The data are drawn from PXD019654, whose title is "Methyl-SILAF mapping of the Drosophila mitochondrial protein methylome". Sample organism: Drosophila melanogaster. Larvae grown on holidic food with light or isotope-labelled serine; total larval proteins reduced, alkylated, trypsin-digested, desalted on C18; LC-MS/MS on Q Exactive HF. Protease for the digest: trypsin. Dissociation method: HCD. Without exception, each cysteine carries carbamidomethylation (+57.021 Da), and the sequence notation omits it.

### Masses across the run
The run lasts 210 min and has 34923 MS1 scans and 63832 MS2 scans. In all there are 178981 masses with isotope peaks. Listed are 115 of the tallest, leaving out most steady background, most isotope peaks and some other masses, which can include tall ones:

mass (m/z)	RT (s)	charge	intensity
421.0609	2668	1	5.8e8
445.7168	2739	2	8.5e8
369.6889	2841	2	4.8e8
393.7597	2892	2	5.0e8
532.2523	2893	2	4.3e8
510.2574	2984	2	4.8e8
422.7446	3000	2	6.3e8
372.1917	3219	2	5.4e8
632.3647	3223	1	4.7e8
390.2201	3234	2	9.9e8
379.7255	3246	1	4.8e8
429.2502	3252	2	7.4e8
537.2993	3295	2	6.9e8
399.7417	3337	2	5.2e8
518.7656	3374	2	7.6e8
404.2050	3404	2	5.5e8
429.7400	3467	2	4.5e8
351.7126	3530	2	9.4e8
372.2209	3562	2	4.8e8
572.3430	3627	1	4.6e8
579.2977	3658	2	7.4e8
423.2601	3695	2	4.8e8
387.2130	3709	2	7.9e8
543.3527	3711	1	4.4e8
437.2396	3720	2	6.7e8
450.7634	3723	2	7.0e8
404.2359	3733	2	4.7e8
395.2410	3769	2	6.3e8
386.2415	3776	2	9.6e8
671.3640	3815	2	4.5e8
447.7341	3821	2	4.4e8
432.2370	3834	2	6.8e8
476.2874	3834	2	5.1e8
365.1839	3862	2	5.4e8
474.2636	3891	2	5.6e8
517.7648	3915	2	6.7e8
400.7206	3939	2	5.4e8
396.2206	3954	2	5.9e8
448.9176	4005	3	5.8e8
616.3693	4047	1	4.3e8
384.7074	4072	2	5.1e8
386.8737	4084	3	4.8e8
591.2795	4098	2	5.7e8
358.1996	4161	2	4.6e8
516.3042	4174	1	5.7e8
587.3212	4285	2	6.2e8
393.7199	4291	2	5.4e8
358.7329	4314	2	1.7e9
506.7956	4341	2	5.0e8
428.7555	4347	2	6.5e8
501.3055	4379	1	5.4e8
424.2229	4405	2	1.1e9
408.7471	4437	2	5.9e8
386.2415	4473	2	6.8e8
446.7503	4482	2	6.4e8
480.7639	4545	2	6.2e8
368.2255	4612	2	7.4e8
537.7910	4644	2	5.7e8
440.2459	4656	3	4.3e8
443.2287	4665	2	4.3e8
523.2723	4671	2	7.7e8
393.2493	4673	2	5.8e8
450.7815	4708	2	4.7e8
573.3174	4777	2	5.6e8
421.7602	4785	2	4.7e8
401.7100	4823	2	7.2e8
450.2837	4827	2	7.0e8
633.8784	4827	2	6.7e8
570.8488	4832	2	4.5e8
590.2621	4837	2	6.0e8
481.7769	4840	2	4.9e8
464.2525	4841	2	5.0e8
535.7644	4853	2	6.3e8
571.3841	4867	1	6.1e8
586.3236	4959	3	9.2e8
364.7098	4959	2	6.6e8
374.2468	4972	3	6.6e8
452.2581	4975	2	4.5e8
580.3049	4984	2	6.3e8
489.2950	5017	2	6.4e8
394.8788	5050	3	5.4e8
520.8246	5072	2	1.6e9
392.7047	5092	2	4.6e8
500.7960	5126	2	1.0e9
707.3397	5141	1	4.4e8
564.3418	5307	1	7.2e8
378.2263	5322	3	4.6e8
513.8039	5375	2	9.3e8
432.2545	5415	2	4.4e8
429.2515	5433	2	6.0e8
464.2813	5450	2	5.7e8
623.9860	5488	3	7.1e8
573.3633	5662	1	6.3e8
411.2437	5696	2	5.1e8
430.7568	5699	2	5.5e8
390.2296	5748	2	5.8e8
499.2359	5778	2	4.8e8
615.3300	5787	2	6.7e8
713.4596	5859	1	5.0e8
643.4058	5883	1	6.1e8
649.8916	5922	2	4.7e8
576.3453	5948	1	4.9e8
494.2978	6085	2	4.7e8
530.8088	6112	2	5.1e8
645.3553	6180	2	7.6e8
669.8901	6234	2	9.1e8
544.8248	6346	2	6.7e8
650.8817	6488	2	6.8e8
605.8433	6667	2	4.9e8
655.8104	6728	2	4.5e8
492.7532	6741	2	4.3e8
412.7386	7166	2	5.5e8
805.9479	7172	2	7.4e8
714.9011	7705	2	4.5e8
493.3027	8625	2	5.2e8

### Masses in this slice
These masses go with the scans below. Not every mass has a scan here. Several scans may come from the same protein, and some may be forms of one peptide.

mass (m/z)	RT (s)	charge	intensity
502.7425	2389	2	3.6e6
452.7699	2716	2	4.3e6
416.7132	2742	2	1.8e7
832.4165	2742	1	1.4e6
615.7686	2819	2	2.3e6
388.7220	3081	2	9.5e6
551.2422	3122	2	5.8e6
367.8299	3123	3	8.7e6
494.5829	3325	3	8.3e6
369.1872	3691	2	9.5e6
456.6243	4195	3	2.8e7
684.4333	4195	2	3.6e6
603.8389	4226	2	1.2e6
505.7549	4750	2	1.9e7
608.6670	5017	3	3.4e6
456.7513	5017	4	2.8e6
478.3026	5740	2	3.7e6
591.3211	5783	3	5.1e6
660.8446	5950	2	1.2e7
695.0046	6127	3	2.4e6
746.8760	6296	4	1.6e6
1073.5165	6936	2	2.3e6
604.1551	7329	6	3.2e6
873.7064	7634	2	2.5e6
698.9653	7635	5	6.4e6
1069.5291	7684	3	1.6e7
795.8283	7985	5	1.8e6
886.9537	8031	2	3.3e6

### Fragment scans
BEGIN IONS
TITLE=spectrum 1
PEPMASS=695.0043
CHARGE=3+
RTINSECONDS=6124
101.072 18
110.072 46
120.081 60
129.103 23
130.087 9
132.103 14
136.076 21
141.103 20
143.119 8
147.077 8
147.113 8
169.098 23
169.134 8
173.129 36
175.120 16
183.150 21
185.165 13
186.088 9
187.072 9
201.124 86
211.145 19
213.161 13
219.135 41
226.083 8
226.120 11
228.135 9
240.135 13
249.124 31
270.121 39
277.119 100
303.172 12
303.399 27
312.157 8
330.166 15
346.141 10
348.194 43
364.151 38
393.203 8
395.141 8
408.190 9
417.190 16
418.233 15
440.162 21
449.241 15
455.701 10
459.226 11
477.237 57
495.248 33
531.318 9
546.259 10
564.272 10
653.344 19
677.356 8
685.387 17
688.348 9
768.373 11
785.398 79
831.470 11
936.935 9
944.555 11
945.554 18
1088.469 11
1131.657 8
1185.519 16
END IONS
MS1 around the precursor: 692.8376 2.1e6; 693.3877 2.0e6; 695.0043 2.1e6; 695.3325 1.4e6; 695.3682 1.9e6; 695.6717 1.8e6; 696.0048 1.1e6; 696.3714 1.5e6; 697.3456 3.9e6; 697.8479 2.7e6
Assigned peaks: 270.12 y2 | 417.19 y3 | 688.35 y6 | 785.40 y7 | 393.20 y7++ | 936.94 y17++ | 211.15 b2 | 768.37 y7-NH3 | 183.15 a2 | 240.14 internal-PAA | 653.34 internal-PGTLFH | 101.07 immonium Q | 110.07 immonium H | 120.08 immonium F
Sequence: LPAATSTHEDFQPGTLFHN
Confidence in the match: probable
Source protein: Probable 2-oxoadipate dehydrogenase complex component E1 homolog (Oadh, Q9VA02)

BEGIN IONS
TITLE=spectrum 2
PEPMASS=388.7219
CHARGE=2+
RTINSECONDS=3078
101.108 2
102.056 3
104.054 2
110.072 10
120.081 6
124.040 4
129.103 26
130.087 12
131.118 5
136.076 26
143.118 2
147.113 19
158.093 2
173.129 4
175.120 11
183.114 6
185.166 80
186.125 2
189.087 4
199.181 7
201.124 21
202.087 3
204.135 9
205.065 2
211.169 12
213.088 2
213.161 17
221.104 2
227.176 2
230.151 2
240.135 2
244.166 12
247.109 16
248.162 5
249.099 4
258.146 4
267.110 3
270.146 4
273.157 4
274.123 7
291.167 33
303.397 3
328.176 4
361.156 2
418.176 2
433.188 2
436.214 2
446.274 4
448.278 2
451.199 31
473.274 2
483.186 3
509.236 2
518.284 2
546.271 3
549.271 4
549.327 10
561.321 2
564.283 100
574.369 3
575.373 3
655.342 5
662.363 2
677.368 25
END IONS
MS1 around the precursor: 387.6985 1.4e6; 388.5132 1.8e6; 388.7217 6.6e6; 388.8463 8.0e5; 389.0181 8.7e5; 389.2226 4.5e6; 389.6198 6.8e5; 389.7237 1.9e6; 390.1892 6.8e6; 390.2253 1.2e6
Assigned peaks: 147.11 y1 | 204.14 y2 | 291.17 y3 | 451.20 y4 | 564.28 y5 | 677.37 y6 | 213.16 b2 | 129.10 y1-H2O | 130.09 y1-NH3 | 186.13 y2-H2O | 273.16 y3-H2O | 433.19 y4-H2O | 546.27 y5-H2O | 185.17 a2 | 199.18 internal-IL-CO | 227.18 internal-IL | 274.12 internal-LC | 361.16 internal-LCS | 418.18 internal-LCSG | 101.11 immonium K
Sequence: VILCSGK
Confidence in the match: secure
Source protein: Probable 2-oxoadipate dehydrogenase complex component E1 homolog (Oadh, Q9VA02)

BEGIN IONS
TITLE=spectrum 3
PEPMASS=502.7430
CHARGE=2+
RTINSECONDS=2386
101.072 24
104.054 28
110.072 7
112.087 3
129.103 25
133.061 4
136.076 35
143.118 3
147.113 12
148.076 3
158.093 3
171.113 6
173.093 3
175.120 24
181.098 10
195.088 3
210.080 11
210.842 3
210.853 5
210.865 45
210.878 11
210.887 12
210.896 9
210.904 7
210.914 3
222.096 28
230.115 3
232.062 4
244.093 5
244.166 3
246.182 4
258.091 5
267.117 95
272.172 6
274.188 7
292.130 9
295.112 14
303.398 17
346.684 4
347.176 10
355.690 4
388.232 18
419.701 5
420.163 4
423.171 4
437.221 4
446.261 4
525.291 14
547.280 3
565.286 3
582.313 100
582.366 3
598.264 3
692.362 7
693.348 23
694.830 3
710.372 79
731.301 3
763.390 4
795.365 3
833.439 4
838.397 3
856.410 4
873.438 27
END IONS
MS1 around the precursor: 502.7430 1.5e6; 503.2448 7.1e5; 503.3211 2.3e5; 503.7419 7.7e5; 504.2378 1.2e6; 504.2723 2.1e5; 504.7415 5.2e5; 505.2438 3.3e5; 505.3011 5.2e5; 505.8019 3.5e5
Assigned peaks: 175.12 y1 | 274.19 y2 | 388.23 y3 | 525.29 y4 | 582.31 y5 | 710.37 y6 | 355.69 y6++ | 873.44 y7 | 437.22 y7++ | 295.11 b2 | 423.17 b3 | 731.30 b6 | 158.09 y1-NH3 | 565.29 y5-NH3 | 693.35 y6-NH3 | 347.18 y6-NH3++ | 856.41 y7-NH3 | 267.12 a2 | 195.09 internal-GH | 292.13 internal-YQ | 101.07 immonium Q | 104.05 immonium M | 110.07 immonium H | 112.09 immonium R-NH3 | 136.08 immonium Y
Sequence: MYQGHNVR
Confidence in the match: secure
Source protein: Probable 2-oxoadipate dehydrogenase complex component E1 homolog (Oadh, Q9VA02)

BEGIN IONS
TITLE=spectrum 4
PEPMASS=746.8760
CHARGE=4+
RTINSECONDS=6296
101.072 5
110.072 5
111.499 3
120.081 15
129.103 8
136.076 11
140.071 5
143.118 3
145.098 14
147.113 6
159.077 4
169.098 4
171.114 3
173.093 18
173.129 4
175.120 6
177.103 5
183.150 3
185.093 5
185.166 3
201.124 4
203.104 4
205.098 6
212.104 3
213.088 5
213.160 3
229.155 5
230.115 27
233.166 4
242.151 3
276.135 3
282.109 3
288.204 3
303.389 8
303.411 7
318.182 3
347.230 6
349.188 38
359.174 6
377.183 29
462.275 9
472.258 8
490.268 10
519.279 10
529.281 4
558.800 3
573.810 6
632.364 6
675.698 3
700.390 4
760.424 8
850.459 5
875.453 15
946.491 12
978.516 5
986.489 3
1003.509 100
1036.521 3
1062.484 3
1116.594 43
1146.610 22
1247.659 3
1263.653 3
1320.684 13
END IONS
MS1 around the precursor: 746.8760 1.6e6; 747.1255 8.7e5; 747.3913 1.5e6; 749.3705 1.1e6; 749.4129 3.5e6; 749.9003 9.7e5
Assigned peaks: 175.12 y1 | 288.20 y2 | 850.46 y6 | 978.52 y7 | 1146.61 y9 | 573.81 y9++ | 1247.66 y10 | 946.49 y16-NH3++ | 213.09 b2-H2O | 203.10 a2 | 101.07 immonium Q | 110.07 immonium H | 136.08 immonium Y
Sequence: ETSADGDSVNVHIVNPTTPAQYYHVLR selected as M+1
Confidence in the match: uncertain
Source protein: Probable 2-oxoadipate dehydrogenase complex component E1 homolog (Oadh, Q9VA02), if the peptide is right

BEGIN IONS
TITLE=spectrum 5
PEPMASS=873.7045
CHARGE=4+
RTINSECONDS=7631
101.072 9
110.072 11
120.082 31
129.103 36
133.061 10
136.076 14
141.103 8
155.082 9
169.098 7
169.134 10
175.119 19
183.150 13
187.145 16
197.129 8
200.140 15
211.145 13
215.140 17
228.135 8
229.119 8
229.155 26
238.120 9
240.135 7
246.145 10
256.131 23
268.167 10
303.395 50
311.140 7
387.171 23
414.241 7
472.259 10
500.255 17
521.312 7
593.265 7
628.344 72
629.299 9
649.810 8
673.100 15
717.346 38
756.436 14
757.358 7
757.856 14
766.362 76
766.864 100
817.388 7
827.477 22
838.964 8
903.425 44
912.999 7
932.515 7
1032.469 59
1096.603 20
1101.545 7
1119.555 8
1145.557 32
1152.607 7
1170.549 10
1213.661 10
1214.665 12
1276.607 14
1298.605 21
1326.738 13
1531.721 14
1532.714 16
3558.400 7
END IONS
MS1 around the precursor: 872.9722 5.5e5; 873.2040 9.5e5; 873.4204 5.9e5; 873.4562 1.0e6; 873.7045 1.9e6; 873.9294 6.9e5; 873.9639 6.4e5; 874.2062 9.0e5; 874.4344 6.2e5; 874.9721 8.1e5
Assigned peaks: 175.12 y1 | 628.34 y5 | 756.44 y6 | 827.48 y7 | 414.24 y7++ | 521.31 y9++ | 1213.66 y11 | 1326.74 y12 | 838.96 y15++ | 1096.60 y20++ | 211.15 b2 | 1170.55 b11 | 1298.61 b12 | 649.81 b12++ | 183.15 a2 | 238.12 internal-PGT-H2O | 240.14 internal-PAA | 256.13 internal-PGT | 101.07 immonium Q | 110.07 immonium H | 120.08 immonium F | 1214.67 y11 isotope
Sequence: LPAATSTHEDFQPGTLFHNVLGDTIAKPEQVR selected as M+2
Confidence in the match: probable
Source protein: Probable 2-oxoadipate dehydrogenase complex component E1 homolog (Oadh, Q9VA02)

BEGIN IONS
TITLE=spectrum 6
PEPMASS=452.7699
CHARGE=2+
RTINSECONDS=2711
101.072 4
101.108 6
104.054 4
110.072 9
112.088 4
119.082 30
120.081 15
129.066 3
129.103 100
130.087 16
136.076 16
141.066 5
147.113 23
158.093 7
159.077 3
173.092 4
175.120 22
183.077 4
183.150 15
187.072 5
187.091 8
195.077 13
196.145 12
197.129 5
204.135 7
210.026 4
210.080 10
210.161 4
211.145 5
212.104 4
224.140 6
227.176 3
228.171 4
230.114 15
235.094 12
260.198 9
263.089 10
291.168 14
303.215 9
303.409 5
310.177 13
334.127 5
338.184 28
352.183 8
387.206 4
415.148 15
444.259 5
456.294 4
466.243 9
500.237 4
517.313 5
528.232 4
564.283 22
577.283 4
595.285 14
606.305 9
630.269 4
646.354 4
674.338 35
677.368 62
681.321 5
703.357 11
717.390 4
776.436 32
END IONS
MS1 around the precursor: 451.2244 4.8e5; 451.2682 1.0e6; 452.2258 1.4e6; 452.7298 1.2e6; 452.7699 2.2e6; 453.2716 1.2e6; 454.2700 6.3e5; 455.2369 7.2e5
Relative to scan 2, this peptide measures about 128.10 Da heavier. Recurring here: that scan's y1, y2, y3, y5 and y6.
Assigned peaks: 147.11 y1 | 204.14 y2 | 291.17 y3 | 564.28 y5 | 677.37 y6 | 776.44 y7 | 228.17 b2 | 129.10 y1-H2O | 130.09 y1-NH3 | 210.16 b2-H2O | 211.15 b2-NH3 | 101.11 a1 | 444.26 parent-NH3++ | 387.21 internal-ILC
Sequence: KVILCSGK
Confidence in the match: secure
Source protein: Probable 2-oxoadipate dehydrogenase complex component E1 homolog (Oadh, Q9VA02)

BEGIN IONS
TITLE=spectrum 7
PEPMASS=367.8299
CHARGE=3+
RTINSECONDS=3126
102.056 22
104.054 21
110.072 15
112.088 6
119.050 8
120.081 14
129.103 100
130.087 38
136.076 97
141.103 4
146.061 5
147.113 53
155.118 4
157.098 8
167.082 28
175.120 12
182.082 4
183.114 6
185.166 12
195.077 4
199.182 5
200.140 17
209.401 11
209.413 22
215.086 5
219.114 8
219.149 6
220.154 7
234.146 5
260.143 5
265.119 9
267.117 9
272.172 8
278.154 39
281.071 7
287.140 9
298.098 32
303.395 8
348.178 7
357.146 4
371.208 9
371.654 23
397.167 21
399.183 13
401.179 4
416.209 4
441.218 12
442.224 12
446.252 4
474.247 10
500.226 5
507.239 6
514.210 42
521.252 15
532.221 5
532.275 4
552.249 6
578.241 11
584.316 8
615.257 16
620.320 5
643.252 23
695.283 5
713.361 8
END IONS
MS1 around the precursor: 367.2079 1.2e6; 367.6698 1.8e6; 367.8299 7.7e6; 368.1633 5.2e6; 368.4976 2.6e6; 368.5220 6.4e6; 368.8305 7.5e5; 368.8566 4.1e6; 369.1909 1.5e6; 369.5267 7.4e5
Assigned peaks: 147.11 y1 | 278.15 y2 | 441.22 y3 | 532.22 b4 | 129.10 y1-H2O | 130.09 y1-NH3 | 260.14 y2-H2O | 552.25 y4-H2O | 399.18 b3-H2O | 514.21 b4-H2O | 643.25 b5-H2O | 102.06 a1 | 401.18 internal-RDE | 104.05 immonium M | 112.09 immonium R-NH3 | 136.08 immonium Y
Sequence: EMRDEYMK
Confidence in the match: probable
Source protein: Probable 2-oxoadipate dehydrogenase complex component E1 homolog (Oadh, Q9VA02)

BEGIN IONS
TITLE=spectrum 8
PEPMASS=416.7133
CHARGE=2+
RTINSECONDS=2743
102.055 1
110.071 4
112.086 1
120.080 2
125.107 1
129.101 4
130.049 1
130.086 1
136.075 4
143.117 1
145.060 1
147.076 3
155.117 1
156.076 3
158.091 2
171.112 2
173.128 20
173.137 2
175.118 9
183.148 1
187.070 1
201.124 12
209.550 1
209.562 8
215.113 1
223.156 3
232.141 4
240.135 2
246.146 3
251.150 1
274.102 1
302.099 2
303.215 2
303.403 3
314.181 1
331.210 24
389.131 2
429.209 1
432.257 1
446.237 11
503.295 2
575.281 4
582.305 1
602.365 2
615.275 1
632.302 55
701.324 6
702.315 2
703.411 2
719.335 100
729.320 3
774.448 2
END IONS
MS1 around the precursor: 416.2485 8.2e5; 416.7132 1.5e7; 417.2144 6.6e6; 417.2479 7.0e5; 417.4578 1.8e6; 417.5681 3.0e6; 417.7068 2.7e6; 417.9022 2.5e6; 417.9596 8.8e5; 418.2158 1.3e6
Assigned peaks: 175.12 y1 | 232.14 y2 | 331.21 y3 | 446.24 y4 | 575.28 y5 | 632.30 y6 | 719.34 y7 | 201.12 b2 | 158.09 y1-NH3 | 215.11 y2-NH3 | 314.18 y3-NH3 | 429.21 y4-NH3 | 615.28 y6-NH3 | 701.32 y7-H2O | 240.14 b3-H2O | 173.13 a2 | 145.06 internal-SG | 187.07 internal-GE | 274.10 internal-SGE | 302.10 internal-GED | 389.13 internal-SGED | 102.06 immonium E | 112.09 immonium R-NH3
Sequence: ISGEDVGR
Confidence in the match: secure
Source protein: Probable 2-oxoadipate dehydrogenase complex component E1 homolog (Oadh, Q9VA02)

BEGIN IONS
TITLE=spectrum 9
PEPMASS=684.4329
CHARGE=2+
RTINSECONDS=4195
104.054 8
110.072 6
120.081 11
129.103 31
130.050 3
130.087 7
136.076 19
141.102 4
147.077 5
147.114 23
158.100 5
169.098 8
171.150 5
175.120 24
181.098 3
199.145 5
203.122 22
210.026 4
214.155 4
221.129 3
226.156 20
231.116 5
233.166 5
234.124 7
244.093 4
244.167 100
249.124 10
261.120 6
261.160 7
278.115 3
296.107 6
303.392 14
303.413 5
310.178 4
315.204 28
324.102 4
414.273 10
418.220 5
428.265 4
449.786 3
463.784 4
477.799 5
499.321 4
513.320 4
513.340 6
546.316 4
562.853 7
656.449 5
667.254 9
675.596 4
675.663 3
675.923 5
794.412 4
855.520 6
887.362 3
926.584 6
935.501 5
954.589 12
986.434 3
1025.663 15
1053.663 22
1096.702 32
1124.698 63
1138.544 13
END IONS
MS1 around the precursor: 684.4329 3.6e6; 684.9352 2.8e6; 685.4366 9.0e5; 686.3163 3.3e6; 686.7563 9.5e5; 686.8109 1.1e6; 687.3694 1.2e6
Assigned peaks: 147.11 y1 | 244.17 y2 | 315.20 y3 | 414.27 y4 | 513.34 y5 | 418.22 b3 | 546.32 b4 | 855.52 b7 | 428.27 b7++ | 954.59 b8 | 477.80 b8++ | 1053.66 b9 | 1124.70 b10 | 562.85 b10++ | 129.10 y1-H2O | 130.09 y1-NH3 | 226.16 y2-H2O | 234.12 a2 | 1025.66 a9 | 1096.70 a10 | 675.92 parent-NH3++ | 141.10 internal-AP-CO | 169.10 internal-AP | 171.15 internal-VV-CO | 199.15 internal-VV | 120.08 immonium F
Sequence: NFRKPLVVVAPK
Confidence in the match: secure
Source protein: Probable 2-oxoadipate dehydrogenase complex component E1 homolog (Oadh, Q9VA02)

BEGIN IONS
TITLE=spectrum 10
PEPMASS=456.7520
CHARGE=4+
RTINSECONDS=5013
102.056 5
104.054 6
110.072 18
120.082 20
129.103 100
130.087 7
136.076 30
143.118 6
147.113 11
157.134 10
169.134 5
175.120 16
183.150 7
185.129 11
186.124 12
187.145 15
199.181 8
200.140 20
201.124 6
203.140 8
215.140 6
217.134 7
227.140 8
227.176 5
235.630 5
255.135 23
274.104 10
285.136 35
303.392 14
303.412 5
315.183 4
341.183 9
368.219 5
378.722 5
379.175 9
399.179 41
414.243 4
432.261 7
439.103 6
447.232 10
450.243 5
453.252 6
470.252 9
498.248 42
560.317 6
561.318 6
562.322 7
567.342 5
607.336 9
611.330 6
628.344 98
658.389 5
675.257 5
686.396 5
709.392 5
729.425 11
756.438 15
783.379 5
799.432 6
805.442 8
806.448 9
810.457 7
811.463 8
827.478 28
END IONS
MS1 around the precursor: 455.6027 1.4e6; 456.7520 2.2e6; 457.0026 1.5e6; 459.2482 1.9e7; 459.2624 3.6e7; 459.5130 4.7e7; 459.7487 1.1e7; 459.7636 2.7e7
Assigned peaks: 175.12 y1 | 628.34 y5 | 756.44 y6 | 378.72 y6++ | 827.48 y7 | 414.24 y7++ | 607.34 y11++ | 285.14 b2 | 399.18 b3 | 498.25 b4 | 611.33 b5 | 783.38 b7 | 810.46 y7-NH3 | 470.25 a4 | 157.13 internal-IA-CO | 185.13 internal-IA | 187.15 internal-TI-CO | 200.14 internal-AK | 215.14 internal-TI | 274.10 internal-GDT | 102.06 immonium E | 110.07 immonium H | 120.08 immonium F
Sequence: FHNVLGDTIAKPEQVR
Confidence in the match: secure
Source protein: Probable 2-oxoadipate dehydrogenase complex component E1 homolog (Oadh, Q9VA02)

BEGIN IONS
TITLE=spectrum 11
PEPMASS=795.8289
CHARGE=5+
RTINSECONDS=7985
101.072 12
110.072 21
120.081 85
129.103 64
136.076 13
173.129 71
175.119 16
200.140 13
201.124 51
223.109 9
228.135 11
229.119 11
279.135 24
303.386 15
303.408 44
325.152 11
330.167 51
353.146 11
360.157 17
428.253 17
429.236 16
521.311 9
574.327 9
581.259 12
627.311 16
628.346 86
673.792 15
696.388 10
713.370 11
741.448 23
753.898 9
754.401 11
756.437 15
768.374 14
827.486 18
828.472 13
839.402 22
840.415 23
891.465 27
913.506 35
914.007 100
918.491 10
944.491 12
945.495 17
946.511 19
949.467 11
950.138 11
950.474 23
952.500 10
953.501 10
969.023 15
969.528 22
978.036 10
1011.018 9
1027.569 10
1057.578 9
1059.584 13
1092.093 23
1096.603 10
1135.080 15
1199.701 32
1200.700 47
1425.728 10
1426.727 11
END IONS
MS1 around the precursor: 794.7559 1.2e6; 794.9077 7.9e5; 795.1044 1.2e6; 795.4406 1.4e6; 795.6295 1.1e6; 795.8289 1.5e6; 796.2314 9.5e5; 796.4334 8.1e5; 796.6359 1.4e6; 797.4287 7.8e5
Assigned peaks: 175.12 y1 | 628.35 y5 | 756.44 y6 | 827.49 y7 | 521.31 y9++ | 969.02 y17++ | 1096.60 y20++ | 950.14 y25+++ | 696.39 b13++ | 753.90 b14++ | 891.47 b16++ | 330.17 internal-DTI | 101.07 immonium Q | 110.07 immonium H | 120.08 immonium F | 754.40 b14++ isotope | 950.47 y25+++ isotope | 969.53 y17++ isotope
Sequence: TLLRLPAATSTHEDFQPGTLFHNVLGDTIAKPEQVR selected as M+2
Confidence in the match: probable
Source protein: Probable 2-oxoadipate dehydrogenase complex component E1 homolog (Oadh, Q9VA02)

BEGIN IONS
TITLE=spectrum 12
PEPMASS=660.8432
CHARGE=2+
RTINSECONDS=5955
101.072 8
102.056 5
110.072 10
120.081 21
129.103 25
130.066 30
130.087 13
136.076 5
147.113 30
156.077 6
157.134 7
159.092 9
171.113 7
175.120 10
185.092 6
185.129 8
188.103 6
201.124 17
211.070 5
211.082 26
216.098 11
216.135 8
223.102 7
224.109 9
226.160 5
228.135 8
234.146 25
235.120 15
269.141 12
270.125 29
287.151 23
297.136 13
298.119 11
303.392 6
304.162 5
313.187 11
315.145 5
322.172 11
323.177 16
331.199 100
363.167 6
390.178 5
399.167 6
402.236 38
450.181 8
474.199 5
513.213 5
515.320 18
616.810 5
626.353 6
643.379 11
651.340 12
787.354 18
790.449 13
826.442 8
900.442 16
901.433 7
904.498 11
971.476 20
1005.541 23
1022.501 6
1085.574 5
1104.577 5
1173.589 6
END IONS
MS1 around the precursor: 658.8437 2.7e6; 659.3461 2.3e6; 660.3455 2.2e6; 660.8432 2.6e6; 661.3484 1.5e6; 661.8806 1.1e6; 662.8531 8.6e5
Assigned peaks: 147.11 y1 | 234.15 y2 | 331.20 y3 | 402.24 y4 | 515.32 y5 | 643.38 y6 | 790.45 y7 | 904.50 y8 | 1005.54 y9 | 315.15 b2 | 129.10 y1-H2O | 130.09 y1-NH3 | 216.14 y2-H2O | 313.19 y3-H2O | 626.35 y6-NH3 | 297.14 b2-H2O | 298.12 b2-NH3 | 399.17 b3-NH3 | 513.21 b4-NH3 | 787.35 b6-H2O | 900.44 b7-H2O | 971.48 b8-H2O | 101.07 a1 | 287.15 a2 | 651.34 parent-H2O++ | 157.13 internal-LA-CO | 185.09 internal-PS | 185.13 internal-LA | 188.10 internal-TN-CO | 216.10 internal-TN | 363.17 internal-TNF | 390.18 internal-NFQ | 120.08 immonium F | 159.09 immonium W
Sequence: QWTNFQLAPSK selected as M+1
Confidence in the match: secure
Source protein: Probable 2-oxoadipate dehydrogenase complex component E1 homolog (Oadh, Q9VA02)

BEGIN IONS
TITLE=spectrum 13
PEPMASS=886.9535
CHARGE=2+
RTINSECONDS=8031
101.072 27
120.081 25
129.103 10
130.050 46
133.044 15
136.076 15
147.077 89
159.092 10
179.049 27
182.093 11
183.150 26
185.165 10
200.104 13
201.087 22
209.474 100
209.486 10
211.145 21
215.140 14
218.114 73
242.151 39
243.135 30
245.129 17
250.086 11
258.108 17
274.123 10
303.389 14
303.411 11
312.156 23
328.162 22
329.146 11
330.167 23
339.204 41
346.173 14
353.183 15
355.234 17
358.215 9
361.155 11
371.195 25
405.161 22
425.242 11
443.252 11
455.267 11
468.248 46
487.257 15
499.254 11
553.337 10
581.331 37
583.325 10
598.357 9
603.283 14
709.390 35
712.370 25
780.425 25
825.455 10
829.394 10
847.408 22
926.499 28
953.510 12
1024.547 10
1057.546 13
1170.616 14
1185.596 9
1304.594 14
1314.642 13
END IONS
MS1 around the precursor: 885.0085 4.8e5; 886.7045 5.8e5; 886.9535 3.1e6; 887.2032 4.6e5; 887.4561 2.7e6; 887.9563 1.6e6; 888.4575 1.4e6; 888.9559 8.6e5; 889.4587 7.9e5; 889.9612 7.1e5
Assigned peaks: 147.08 y1 | 218.11 y2 | 346.17 y3 | 926.50 y8 | 1170.62 y10 | 243.14 b2 | 330.17 b3 | 443.25 b4 | 603.28 b5 | 847.41 b7 | 1057.55 b9 | 1185.60 b10 | 1314.64 b11 | 130.05 y1-NH3 | 200.10 y2-H2O | 201.09 y2-NH3 | 328.16 y3-H2O | 329.15 y3-NH3 | 312.16 b3-H2O | 425.24 b4-H2O | 829.39 b7-H2O | 215.14 a2 | 339.20 internal-PIQ | 353.18 internal-IQE-H2O | 358.22 internal-FPI | 361.16 internal-SLC | 371.20 internal-IQE | 405.16 internal-CPF | 455.27 internal-PFPI | 468.25 internal-PIQE | 499.25 internal-QELQ | 581.33 internal-PIQEL | 583.33 internal-PFPIQ | 709.39 internal-PIQELQ | 712.37 internal-PFPIQE | 101.07 immonium Q | 120.08 immonium F | 133.04 immonium C(cam)
Sequence: LESLCPFPIQELQAQ
Confidence in the match: secure
Source protein: Probable 2-oxoadipate dehydrogenase complex component E1 homolog (Oadh, Q9VA02)

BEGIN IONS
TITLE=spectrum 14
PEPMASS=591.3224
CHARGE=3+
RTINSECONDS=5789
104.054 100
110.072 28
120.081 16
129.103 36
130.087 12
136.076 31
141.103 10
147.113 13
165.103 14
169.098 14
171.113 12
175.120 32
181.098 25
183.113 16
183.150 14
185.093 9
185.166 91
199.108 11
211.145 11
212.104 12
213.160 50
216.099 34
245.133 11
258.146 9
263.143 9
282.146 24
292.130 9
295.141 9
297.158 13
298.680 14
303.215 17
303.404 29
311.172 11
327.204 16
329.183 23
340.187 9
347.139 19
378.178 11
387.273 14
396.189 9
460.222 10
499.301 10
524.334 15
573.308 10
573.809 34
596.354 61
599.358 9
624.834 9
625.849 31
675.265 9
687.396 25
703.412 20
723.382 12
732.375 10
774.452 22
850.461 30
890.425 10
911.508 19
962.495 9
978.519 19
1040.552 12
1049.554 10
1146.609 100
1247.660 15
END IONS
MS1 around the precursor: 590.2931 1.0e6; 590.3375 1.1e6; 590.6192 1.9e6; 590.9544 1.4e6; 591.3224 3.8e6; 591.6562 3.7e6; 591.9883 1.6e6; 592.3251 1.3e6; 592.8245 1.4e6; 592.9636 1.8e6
Assigned peaks: 175.12 y1 | 387.27 y3 | 524.33 y4 | 687.40 y5 | 850.46 y6 | 978.52 y7 | 1049.55 y8 | 1146.61 y9 | 573.81 y9++ | 1247.66 y10 | 723.38 y12++ | 213.16 b2 | 327.20 b3 | 185.17 a2 | 297.16 internal-PAQ | 311.17 internal-VNP | 460.22 internal-PAQY | 110.07 immonium H | 136.08 immonium Y
Sequence: IVNPTTPAQYYHVLR
Confidence in the match: secure
Source protein: Probable 2-oxoadipate dehydrogenase complex component E1 homolog (Oadh, Q9VA02)

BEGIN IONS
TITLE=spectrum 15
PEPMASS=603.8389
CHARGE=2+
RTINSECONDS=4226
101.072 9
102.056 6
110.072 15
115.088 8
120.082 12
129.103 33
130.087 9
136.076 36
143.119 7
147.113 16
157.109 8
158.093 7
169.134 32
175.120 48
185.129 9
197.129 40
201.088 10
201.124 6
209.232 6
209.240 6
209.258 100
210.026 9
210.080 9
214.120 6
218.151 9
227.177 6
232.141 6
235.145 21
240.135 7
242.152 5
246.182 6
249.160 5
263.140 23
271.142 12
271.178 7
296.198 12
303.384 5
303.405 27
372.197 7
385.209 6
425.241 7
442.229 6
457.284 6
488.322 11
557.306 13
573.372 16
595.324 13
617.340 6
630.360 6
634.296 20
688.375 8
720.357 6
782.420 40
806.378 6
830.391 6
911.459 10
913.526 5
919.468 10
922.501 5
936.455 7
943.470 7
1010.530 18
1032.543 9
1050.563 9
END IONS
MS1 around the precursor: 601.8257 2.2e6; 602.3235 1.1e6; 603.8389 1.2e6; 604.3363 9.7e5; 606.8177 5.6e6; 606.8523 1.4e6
Assigned peaks: 175.12 y1 | 573.37 y5 | 922.50 y8 | 1050.56 y9 | 634.30 b5 | 806.38 b7 | 919.47 b8 | 1032.54 b9 | 157.11 y1-H2O | 158.09 y1-NH3 | 271.18 y2-NH3 | 595.32 parent-NH3++ | 101.07 immonium Q | 136.08 immonium Y
Sequence: RQAYDTAILR
Confidence in the match: probable
Source protein: Probable 2-oxoadipate dehydrogenase complex component E1 homolog (Oadh, Q9VA02)

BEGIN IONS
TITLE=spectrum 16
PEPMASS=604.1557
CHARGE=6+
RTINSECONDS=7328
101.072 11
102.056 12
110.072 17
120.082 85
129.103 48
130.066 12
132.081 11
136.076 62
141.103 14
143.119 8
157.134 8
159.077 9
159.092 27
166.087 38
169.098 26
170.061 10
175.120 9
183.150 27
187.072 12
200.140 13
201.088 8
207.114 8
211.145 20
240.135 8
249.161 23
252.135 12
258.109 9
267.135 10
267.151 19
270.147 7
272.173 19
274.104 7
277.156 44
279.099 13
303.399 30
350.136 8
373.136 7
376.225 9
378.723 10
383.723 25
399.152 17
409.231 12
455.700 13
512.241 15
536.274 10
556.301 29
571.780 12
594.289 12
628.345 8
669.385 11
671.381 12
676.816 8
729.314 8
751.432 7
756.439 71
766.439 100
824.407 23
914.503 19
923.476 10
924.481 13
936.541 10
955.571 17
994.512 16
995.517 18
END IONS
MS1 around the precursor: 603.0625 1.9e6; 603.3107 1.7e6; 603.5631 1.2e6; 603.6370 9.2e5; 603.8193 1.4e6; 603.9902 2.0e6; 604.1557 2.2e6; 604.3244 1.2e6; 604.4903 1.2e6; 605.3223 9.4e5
Assigned peaks: 756.44 y6 | 378.72 y6++ | 955.57 y8 | 671.38 y12++ | 211.15 b2 | 512.24 b10++ | 129.10 y1-H2O | 183.15 a2 | 240.14 internal-PAA | 274.10 internal-GDT | 101.07 immonium Q | 102.06 immonium E | 110.07 immonium H | 120.08 immonium F
Sequence: LPAATSTHEDFQPGTLFHNVLGDTIAKPEQVRK selected as M+2
Confidence in the match: uncertain
Source protein: Probable 2-oxoadipate dehydrogenase complex component E1 homolog (Oadh, Q9VA02), if the peptide is right

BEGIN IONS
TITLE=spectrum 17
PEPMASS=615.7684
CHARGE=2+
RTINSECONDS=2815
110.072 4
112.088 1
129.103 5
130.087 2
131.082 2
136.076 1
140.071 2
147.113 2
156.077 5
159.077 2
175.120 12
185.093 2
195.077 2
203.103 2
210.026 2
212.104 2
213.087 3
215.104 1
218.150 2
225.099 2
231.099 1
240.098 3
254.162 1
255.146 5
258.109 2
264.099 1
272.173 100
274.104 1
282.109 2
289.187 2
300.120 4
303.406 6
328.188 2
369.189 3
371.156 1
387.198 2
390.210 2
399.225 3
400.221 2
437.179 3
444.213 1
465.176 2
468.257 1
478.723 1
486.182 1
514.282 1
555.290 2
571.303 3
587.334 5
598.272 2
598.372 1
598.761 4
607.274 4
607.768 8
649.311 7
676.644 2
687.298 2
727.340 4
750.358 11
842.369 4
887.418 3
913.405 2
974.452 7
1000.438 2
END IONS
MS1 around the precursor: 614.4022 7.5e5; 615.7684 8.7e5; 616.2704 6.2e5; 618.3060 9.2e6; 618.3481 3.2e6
Assigned peaks: 156.08 y1 | 255.15 y2 | 369.19 y3 | 468.26 y4 | 555.29 y5 | 727.34 y7 | 842.37 y8 | 913.41 y9 | 1000.44 y10 | 231.10 b2 | 213.09 b2-H2O | 300.12 b3-H2O | 371.16 b4-H2O | 486.18 b5-H2O | 203.10 a2 | 110.07 immonium H
Sequence: ETSADGDSVNVH
Confidence in the match: secure
Source protein: Probable 2-oxoadipate dehydrogenase complex component E1 homolog (Oadh, Q9VA02)

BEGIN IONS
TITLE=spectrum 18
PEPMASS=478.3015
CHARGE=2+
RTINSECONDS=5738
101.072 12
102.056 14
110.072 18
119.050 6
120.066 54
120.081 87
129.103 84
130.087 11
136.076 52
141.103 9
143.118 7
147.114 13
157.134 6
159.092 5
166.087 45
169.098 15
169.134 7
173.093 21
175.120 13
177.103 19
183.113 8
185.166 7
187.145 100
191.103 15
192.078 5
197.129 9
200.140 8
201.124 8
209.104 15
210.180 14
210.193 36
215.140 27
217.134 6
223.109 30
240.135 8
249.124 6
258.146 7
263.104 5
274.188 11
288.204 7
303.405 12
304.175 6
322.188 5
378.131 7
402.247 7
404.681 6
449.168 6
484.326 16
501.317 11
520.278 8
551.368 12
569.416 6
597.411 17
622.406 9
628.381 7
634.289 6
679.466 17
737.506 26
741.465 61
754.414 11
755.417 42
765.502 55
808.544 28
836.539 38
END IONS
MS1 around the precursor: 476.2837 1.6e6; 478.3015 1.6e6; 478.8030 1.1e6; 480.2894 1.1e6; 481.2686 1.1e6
Assigned peaks: 120.07 y1 | 191.10 y2 | 628.38 y6 | 741.47 y7 | 215.14 b2 | 484.33 b4 | 597.41 b5 | 765.50 b7 | 836.54 b8 | 102.06 y1-H2O | 173.09 y2-H2O | 197.13 b2-H2O | 187.15 a2 | 569.42 a5 | 737.51 a7 | 808.54 a8 | 240.14 internal-PAA
Sequence: TLLRLPAAT
Confidence in the match: secure
Source protein: Probable 2-oxoadipate dehydrogenase complex component E1 homolog (Oadh, Q9VA02)

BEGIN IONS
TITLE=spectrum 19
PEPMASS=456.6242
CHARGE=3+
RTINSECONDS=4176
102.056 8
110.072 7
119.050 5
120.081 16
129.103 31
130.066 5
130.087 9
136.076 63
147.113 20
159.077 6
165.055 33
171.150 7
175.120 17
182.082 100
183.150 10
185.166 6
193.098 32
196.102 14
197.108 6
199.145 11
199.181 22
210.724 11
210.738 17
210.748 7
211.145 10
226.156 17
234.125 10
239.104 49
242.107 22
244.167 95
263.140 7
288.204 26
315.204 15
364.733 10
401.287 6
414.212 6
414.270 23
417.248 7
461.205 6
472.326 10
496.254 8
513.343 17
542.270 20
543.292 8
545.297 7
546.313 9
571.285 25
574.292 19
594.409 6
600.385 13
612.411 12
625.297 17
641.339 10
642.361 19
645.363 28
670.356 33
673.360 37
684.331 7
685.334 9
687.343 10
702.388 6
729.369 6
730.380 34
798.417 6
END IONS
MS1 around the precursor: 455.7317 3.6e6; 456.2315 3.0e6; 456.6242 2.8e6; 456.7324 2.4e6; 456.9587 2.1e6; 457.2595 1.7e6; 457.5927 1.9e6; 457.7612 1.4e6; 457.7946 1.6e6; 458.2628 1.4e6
The same neutral mass as scan 9, in a different charge state and at about the same time. Shared peaks include scan 9's b4, y1, y2, y3, y4 and y5.
Assigned peaks: 147.11 y1 | 244.17 y2 | 315.20 y3 | 414.27 y4 | 513.34 y5 | 612.41 y6 | 546.31 b4 | 129.10 y1-H2O | 130.09 y1-NH3 | 226.16 y2-H2O | 234.13 a2 | 120.08 immonium F
Sequence: NFRKPLVVVAPK
Confidence in the match: secure
Source protein: Probable 2-oxoadipate dehydrogenase complex component E1 homolog (Oadh, Q9VA02)

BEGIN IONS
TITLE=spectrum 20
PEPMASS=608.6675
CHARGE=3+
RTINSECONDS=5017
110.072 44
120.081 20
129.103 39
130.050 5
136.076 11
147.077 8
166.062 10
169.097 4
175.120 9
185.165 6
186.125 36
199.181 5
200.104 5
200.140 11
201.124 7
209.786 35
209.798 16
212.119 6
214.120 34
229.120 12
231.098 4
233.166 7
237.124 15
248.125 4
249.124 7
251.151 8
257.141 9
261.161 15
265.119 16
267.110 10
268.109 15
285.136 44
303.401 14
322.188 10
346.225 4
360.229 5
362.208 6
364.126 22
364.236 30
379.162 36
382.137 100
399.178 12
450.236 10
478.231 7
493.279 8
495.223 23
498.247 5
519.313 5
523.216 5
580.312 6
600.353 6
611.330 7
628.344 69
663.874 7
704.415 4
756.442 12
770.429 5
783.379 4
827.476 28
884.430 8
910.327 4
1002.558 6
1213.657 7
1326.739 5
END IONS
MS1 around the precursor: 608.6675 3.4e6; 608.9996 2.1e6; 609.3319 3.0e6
Same neutral mass as scan 10, at another charge and at about the same time. Recurring here: that scan's b3, b4, b5, b7, y1, y5, y6 and y7.
Assigned peaks: 175.12 y1 | 628.34 y5 | 756.44 y6 | 827.48 y7 | 1213.66 y11 | 1326.74 y12 | 663.87 y12++ | 770.43 y14++ | 285.14 b2 | 399.18 b3 | 498.25 b4 | 611.33 b5 | 783.38 b7 | 884.43 b8 | 257.14 a2 | 110.07 immonium H | 120.08 immonium F
Sequence: FHNVLGDTIAKPEQVR
Confidence in the match: secure
Source protein: Probable 2-oxoadipate dehydrogenase complex component E1 homolog (Oadh, Q9VA02)

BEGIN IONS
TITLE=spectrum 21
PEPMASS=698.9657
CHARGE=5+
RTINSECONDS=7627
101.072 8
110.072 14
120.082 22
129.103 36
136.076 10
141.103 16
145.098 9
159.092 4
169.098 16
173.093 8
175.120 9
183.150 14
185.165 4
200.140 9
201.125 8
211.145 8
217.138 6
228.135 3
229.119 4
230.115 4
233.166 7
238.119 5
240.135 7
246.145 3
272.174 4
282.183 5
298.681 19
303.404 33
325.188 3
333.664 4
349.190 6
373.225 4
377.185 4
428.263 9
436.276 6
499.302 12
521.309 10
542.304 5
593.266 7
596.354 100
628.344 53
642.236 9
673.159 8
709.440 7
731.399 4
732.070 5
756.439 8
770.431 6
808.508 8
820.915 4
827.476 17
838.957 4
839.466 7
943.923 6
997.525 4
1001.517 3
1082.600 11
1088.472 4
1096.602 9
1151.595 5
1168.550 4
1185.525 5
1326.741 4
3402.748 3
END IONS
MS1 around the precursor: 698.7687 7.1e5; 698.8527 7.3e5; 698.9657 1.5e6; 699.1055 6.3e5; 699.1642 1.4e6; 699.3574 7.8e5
Assigned peaks: 175.12 y1 | 628.34 y5 | 756.44 y6 | 827.48 y7 | 521.31 y9++ | 1326.74 y12 | 770.43 y14++ | 838.96 y15++ | 1096.60 y20++ | 731.40 y20+++ | 211.15 b2 | 282.18 b3 | 183.15 a2 | 240.14 internal-PAA | 101.07 immonium Q | 110.07 immonium H | 120.08 immonium F | 839.47 y15++ isotope
Sequence: LPAATSTHEDFQPGTLFHNVLGDTIAKPEQVR selected as M+1
Confidence in the match: probable
Source protein: Probable 2-oxoadipate dehydrogenase complex component E1 homolog (Oadh, Q9VA02)

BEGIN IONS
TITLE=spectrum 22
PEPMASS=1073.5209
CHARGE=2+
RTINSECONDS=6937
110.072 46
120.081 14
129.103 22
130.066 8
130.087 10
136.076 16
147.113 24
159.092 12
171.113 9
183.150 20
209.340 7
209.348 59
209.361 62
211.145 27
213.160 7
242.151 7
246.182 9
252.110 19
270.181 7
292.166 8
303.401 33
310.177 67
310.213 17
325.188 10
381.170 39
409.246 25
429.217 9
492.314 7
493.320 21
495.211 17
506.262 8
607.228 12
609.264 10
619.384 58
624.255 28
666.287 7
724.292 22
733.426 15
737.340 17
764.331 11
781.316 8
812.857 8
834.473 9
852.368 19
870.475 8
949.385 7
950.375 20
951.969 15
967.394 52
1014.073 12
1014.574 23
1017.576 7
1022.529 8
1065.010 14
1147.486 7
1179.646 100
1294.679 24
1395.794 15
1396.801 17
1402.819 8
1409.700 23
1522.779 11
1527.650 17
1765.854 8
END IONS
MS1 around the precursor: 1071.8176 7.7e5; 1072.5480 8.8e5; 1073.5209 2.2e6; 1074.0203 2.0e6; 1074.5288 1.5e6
Assigned peaks: 147.11 y1 | 310.18 y2 | 409.25 y3 | 619.38 y5 | 733.43 y6 | 834.47 y7 | 1179.65 y10 | 1294.68 y11 | 1409.70 y12 | 1522.78 y13 | 951.97 y16++ | 381.17 b3 | 495.21 b4 | 624.26 b5 | 737.34 b6 | 852.37 b7 | 967.39 b8 | 1527.65 b13 | 764.33 b13++ | 812.86 b14++ | 129.10 y1-H2O | 130.09 y1-NH3 | 292.17 y2-H2O | 607.23 b5-NH3 | 949.39 b8-H2O | 950.38 b8-NH3 | 1147.49 b10-H2O | 1065.01 parent-NH3++ | 183.15 internal-PL-CO | 211.15 internal-PL | 213.16 internal-LV | 252.11 internal-HN | 310.21 internal-PLV | 325.19 internal-NPL | 110.07 immonium H | 120.08 immonium F | 136.08 immonium Y | 159.09 immonium W
Sequence: WGHNELDDPTFTNPLVYK
Confidence in the match: secure
Source protein: Probable 2-oxoadipate dehydrogenase complex component E1 homolog (Oadh, Q9VA02)

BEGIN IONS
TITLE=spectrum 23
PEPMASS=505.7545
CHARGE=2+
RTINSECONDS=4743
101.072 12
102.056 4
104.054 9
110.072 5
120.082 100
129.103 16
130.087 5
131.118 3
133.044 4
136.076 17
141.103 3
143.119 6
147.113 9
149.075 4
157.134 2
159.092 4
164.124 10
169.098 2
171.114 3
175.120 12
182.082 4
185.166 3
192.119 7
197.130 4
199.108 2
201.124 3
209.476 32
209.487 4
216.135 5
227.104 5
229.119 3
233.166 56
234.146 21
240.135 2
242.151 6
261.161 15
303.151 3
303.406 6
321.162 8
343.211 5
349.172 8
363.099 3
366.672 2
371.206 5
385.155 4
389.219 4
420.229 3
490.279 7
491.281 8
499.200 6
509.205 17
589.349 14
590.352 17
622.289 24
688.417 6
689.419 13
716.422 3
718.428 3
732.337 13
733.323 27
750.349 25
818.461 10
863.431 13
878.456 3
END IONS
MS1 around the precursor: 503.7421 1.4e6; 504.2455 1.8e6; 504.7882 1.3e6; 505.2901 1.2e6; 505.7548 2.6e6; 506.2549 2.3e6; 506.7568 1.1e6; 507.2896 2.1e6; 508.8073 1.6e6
Assigned peaks: 147.11 y1 | 234.15 y2 | 349.17 y3 | 509.21 y4 | 622.29 y5 | 750.35 y6 | 863.43 y7 | 261.16 b2 | 389.22 b3 | 129.10 y1-H2O | 130.09 y1-NH3 | 216.14 y2-H2O | 732.34 y6-H2O | 733.32 y6-NH3 | 366.67 y6-H2O++ | 371.21 b3-H2O | 233.17 a2 | 242.15 internal-LQ | 363.10 internal-CDS | 101.07 immonium Q | 120.08 immonium F | 133.04 immonium C(cam)
Sequence: FLQLCDSK
Confidence in the match: secure
Source protein: Probable 2-oxoadipate dehydrogenase complex component E1 homolog (Oadh, Q9VA02)

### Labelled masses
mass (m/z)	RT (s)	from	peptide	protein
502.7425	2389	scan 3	MYQGHNVR	Oadh
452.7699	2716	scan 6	KVILCSGK	Oadh
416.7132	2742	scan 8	ISGEDVGR	Oadh
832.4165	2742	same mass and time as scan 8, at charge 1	ISGEDVGR	Oadh
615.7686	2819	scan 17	ETSADGDSVNVH	Oadh
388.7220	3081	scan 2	VILCSGK	Oadh
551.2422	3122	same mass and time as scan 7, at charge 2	EMRDEYMK	Oadh
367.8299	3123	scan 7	EMRDEYMK	Oadh
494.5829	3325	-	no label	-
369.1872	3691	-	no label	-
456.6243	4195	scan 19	NFRKPLVVVAPK	Oadh
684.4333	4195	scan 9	NFRKPLVVVAPK	Oadh
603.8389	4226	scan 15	RQAYDTAILR	Oadh
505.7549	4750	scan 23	FLQLCDSK	Oadh
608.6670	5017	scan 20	FHNVLGDTIAKPEQVR	Oadh
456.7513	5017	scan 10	FHNVLGDTIAKPEQVR	Oadh
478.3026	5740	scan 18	TLLRLPAAT	Oadh
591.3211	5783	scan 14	IVNPTTPAQYYHVLR	Oadh
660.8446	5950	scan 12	QWTNFQLAPSK selected as M+1	Oadh
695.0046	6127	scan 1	LPAATSTHEDFQPGTLFHN	Oadh
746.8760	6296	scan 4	ETSADGDSVNVHIVNPTTPAQYYHVLR selected as M+1 (uncertain)	Oadh, if the peptide is right
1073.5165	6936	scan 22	WGHNELDDPTFTNPLVYK	Oadh
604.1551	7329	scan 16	LPAATSTHEDFQPGTLFHNVLGDTIAKPEQVRK selected as M+2 (uncertain)	Oadh, if the peptide is right
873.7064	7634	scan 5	LPAATSTHEDFQPGTLFHNVLGDTIAKPEQVR selected as M+2	Oadh
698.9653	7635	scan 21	LPAATSTHEDFQPGTLFHNVLGDTIAKPEQVR selected as M+1	Oadh
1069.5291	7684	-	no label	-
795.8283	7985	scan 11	TLLRLPAATSTHEDFQPGTLFHNVLGDTIAKPEQVR selected as M+2	Oadh
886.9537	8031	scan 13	LESLCPFPIQELQAQ	Oadh

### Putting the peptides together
- Scans 1, 2, 3, 5, 6, 7, 8, 9, 10, 11, 12, 13, 14, 15, 17, 18, 19, 20, 21, 22 and 23: 18 peptides of Probable 2-oxoadipate dehydrogenase complex component E1 homolog (Oadh, Q9VA02). These scans cover residues 433-450, 479-486, 508-518, 584-599, 717-751, 757-812 and 824-848 of its 919 residues. Scans 4 and 16 may belong here too.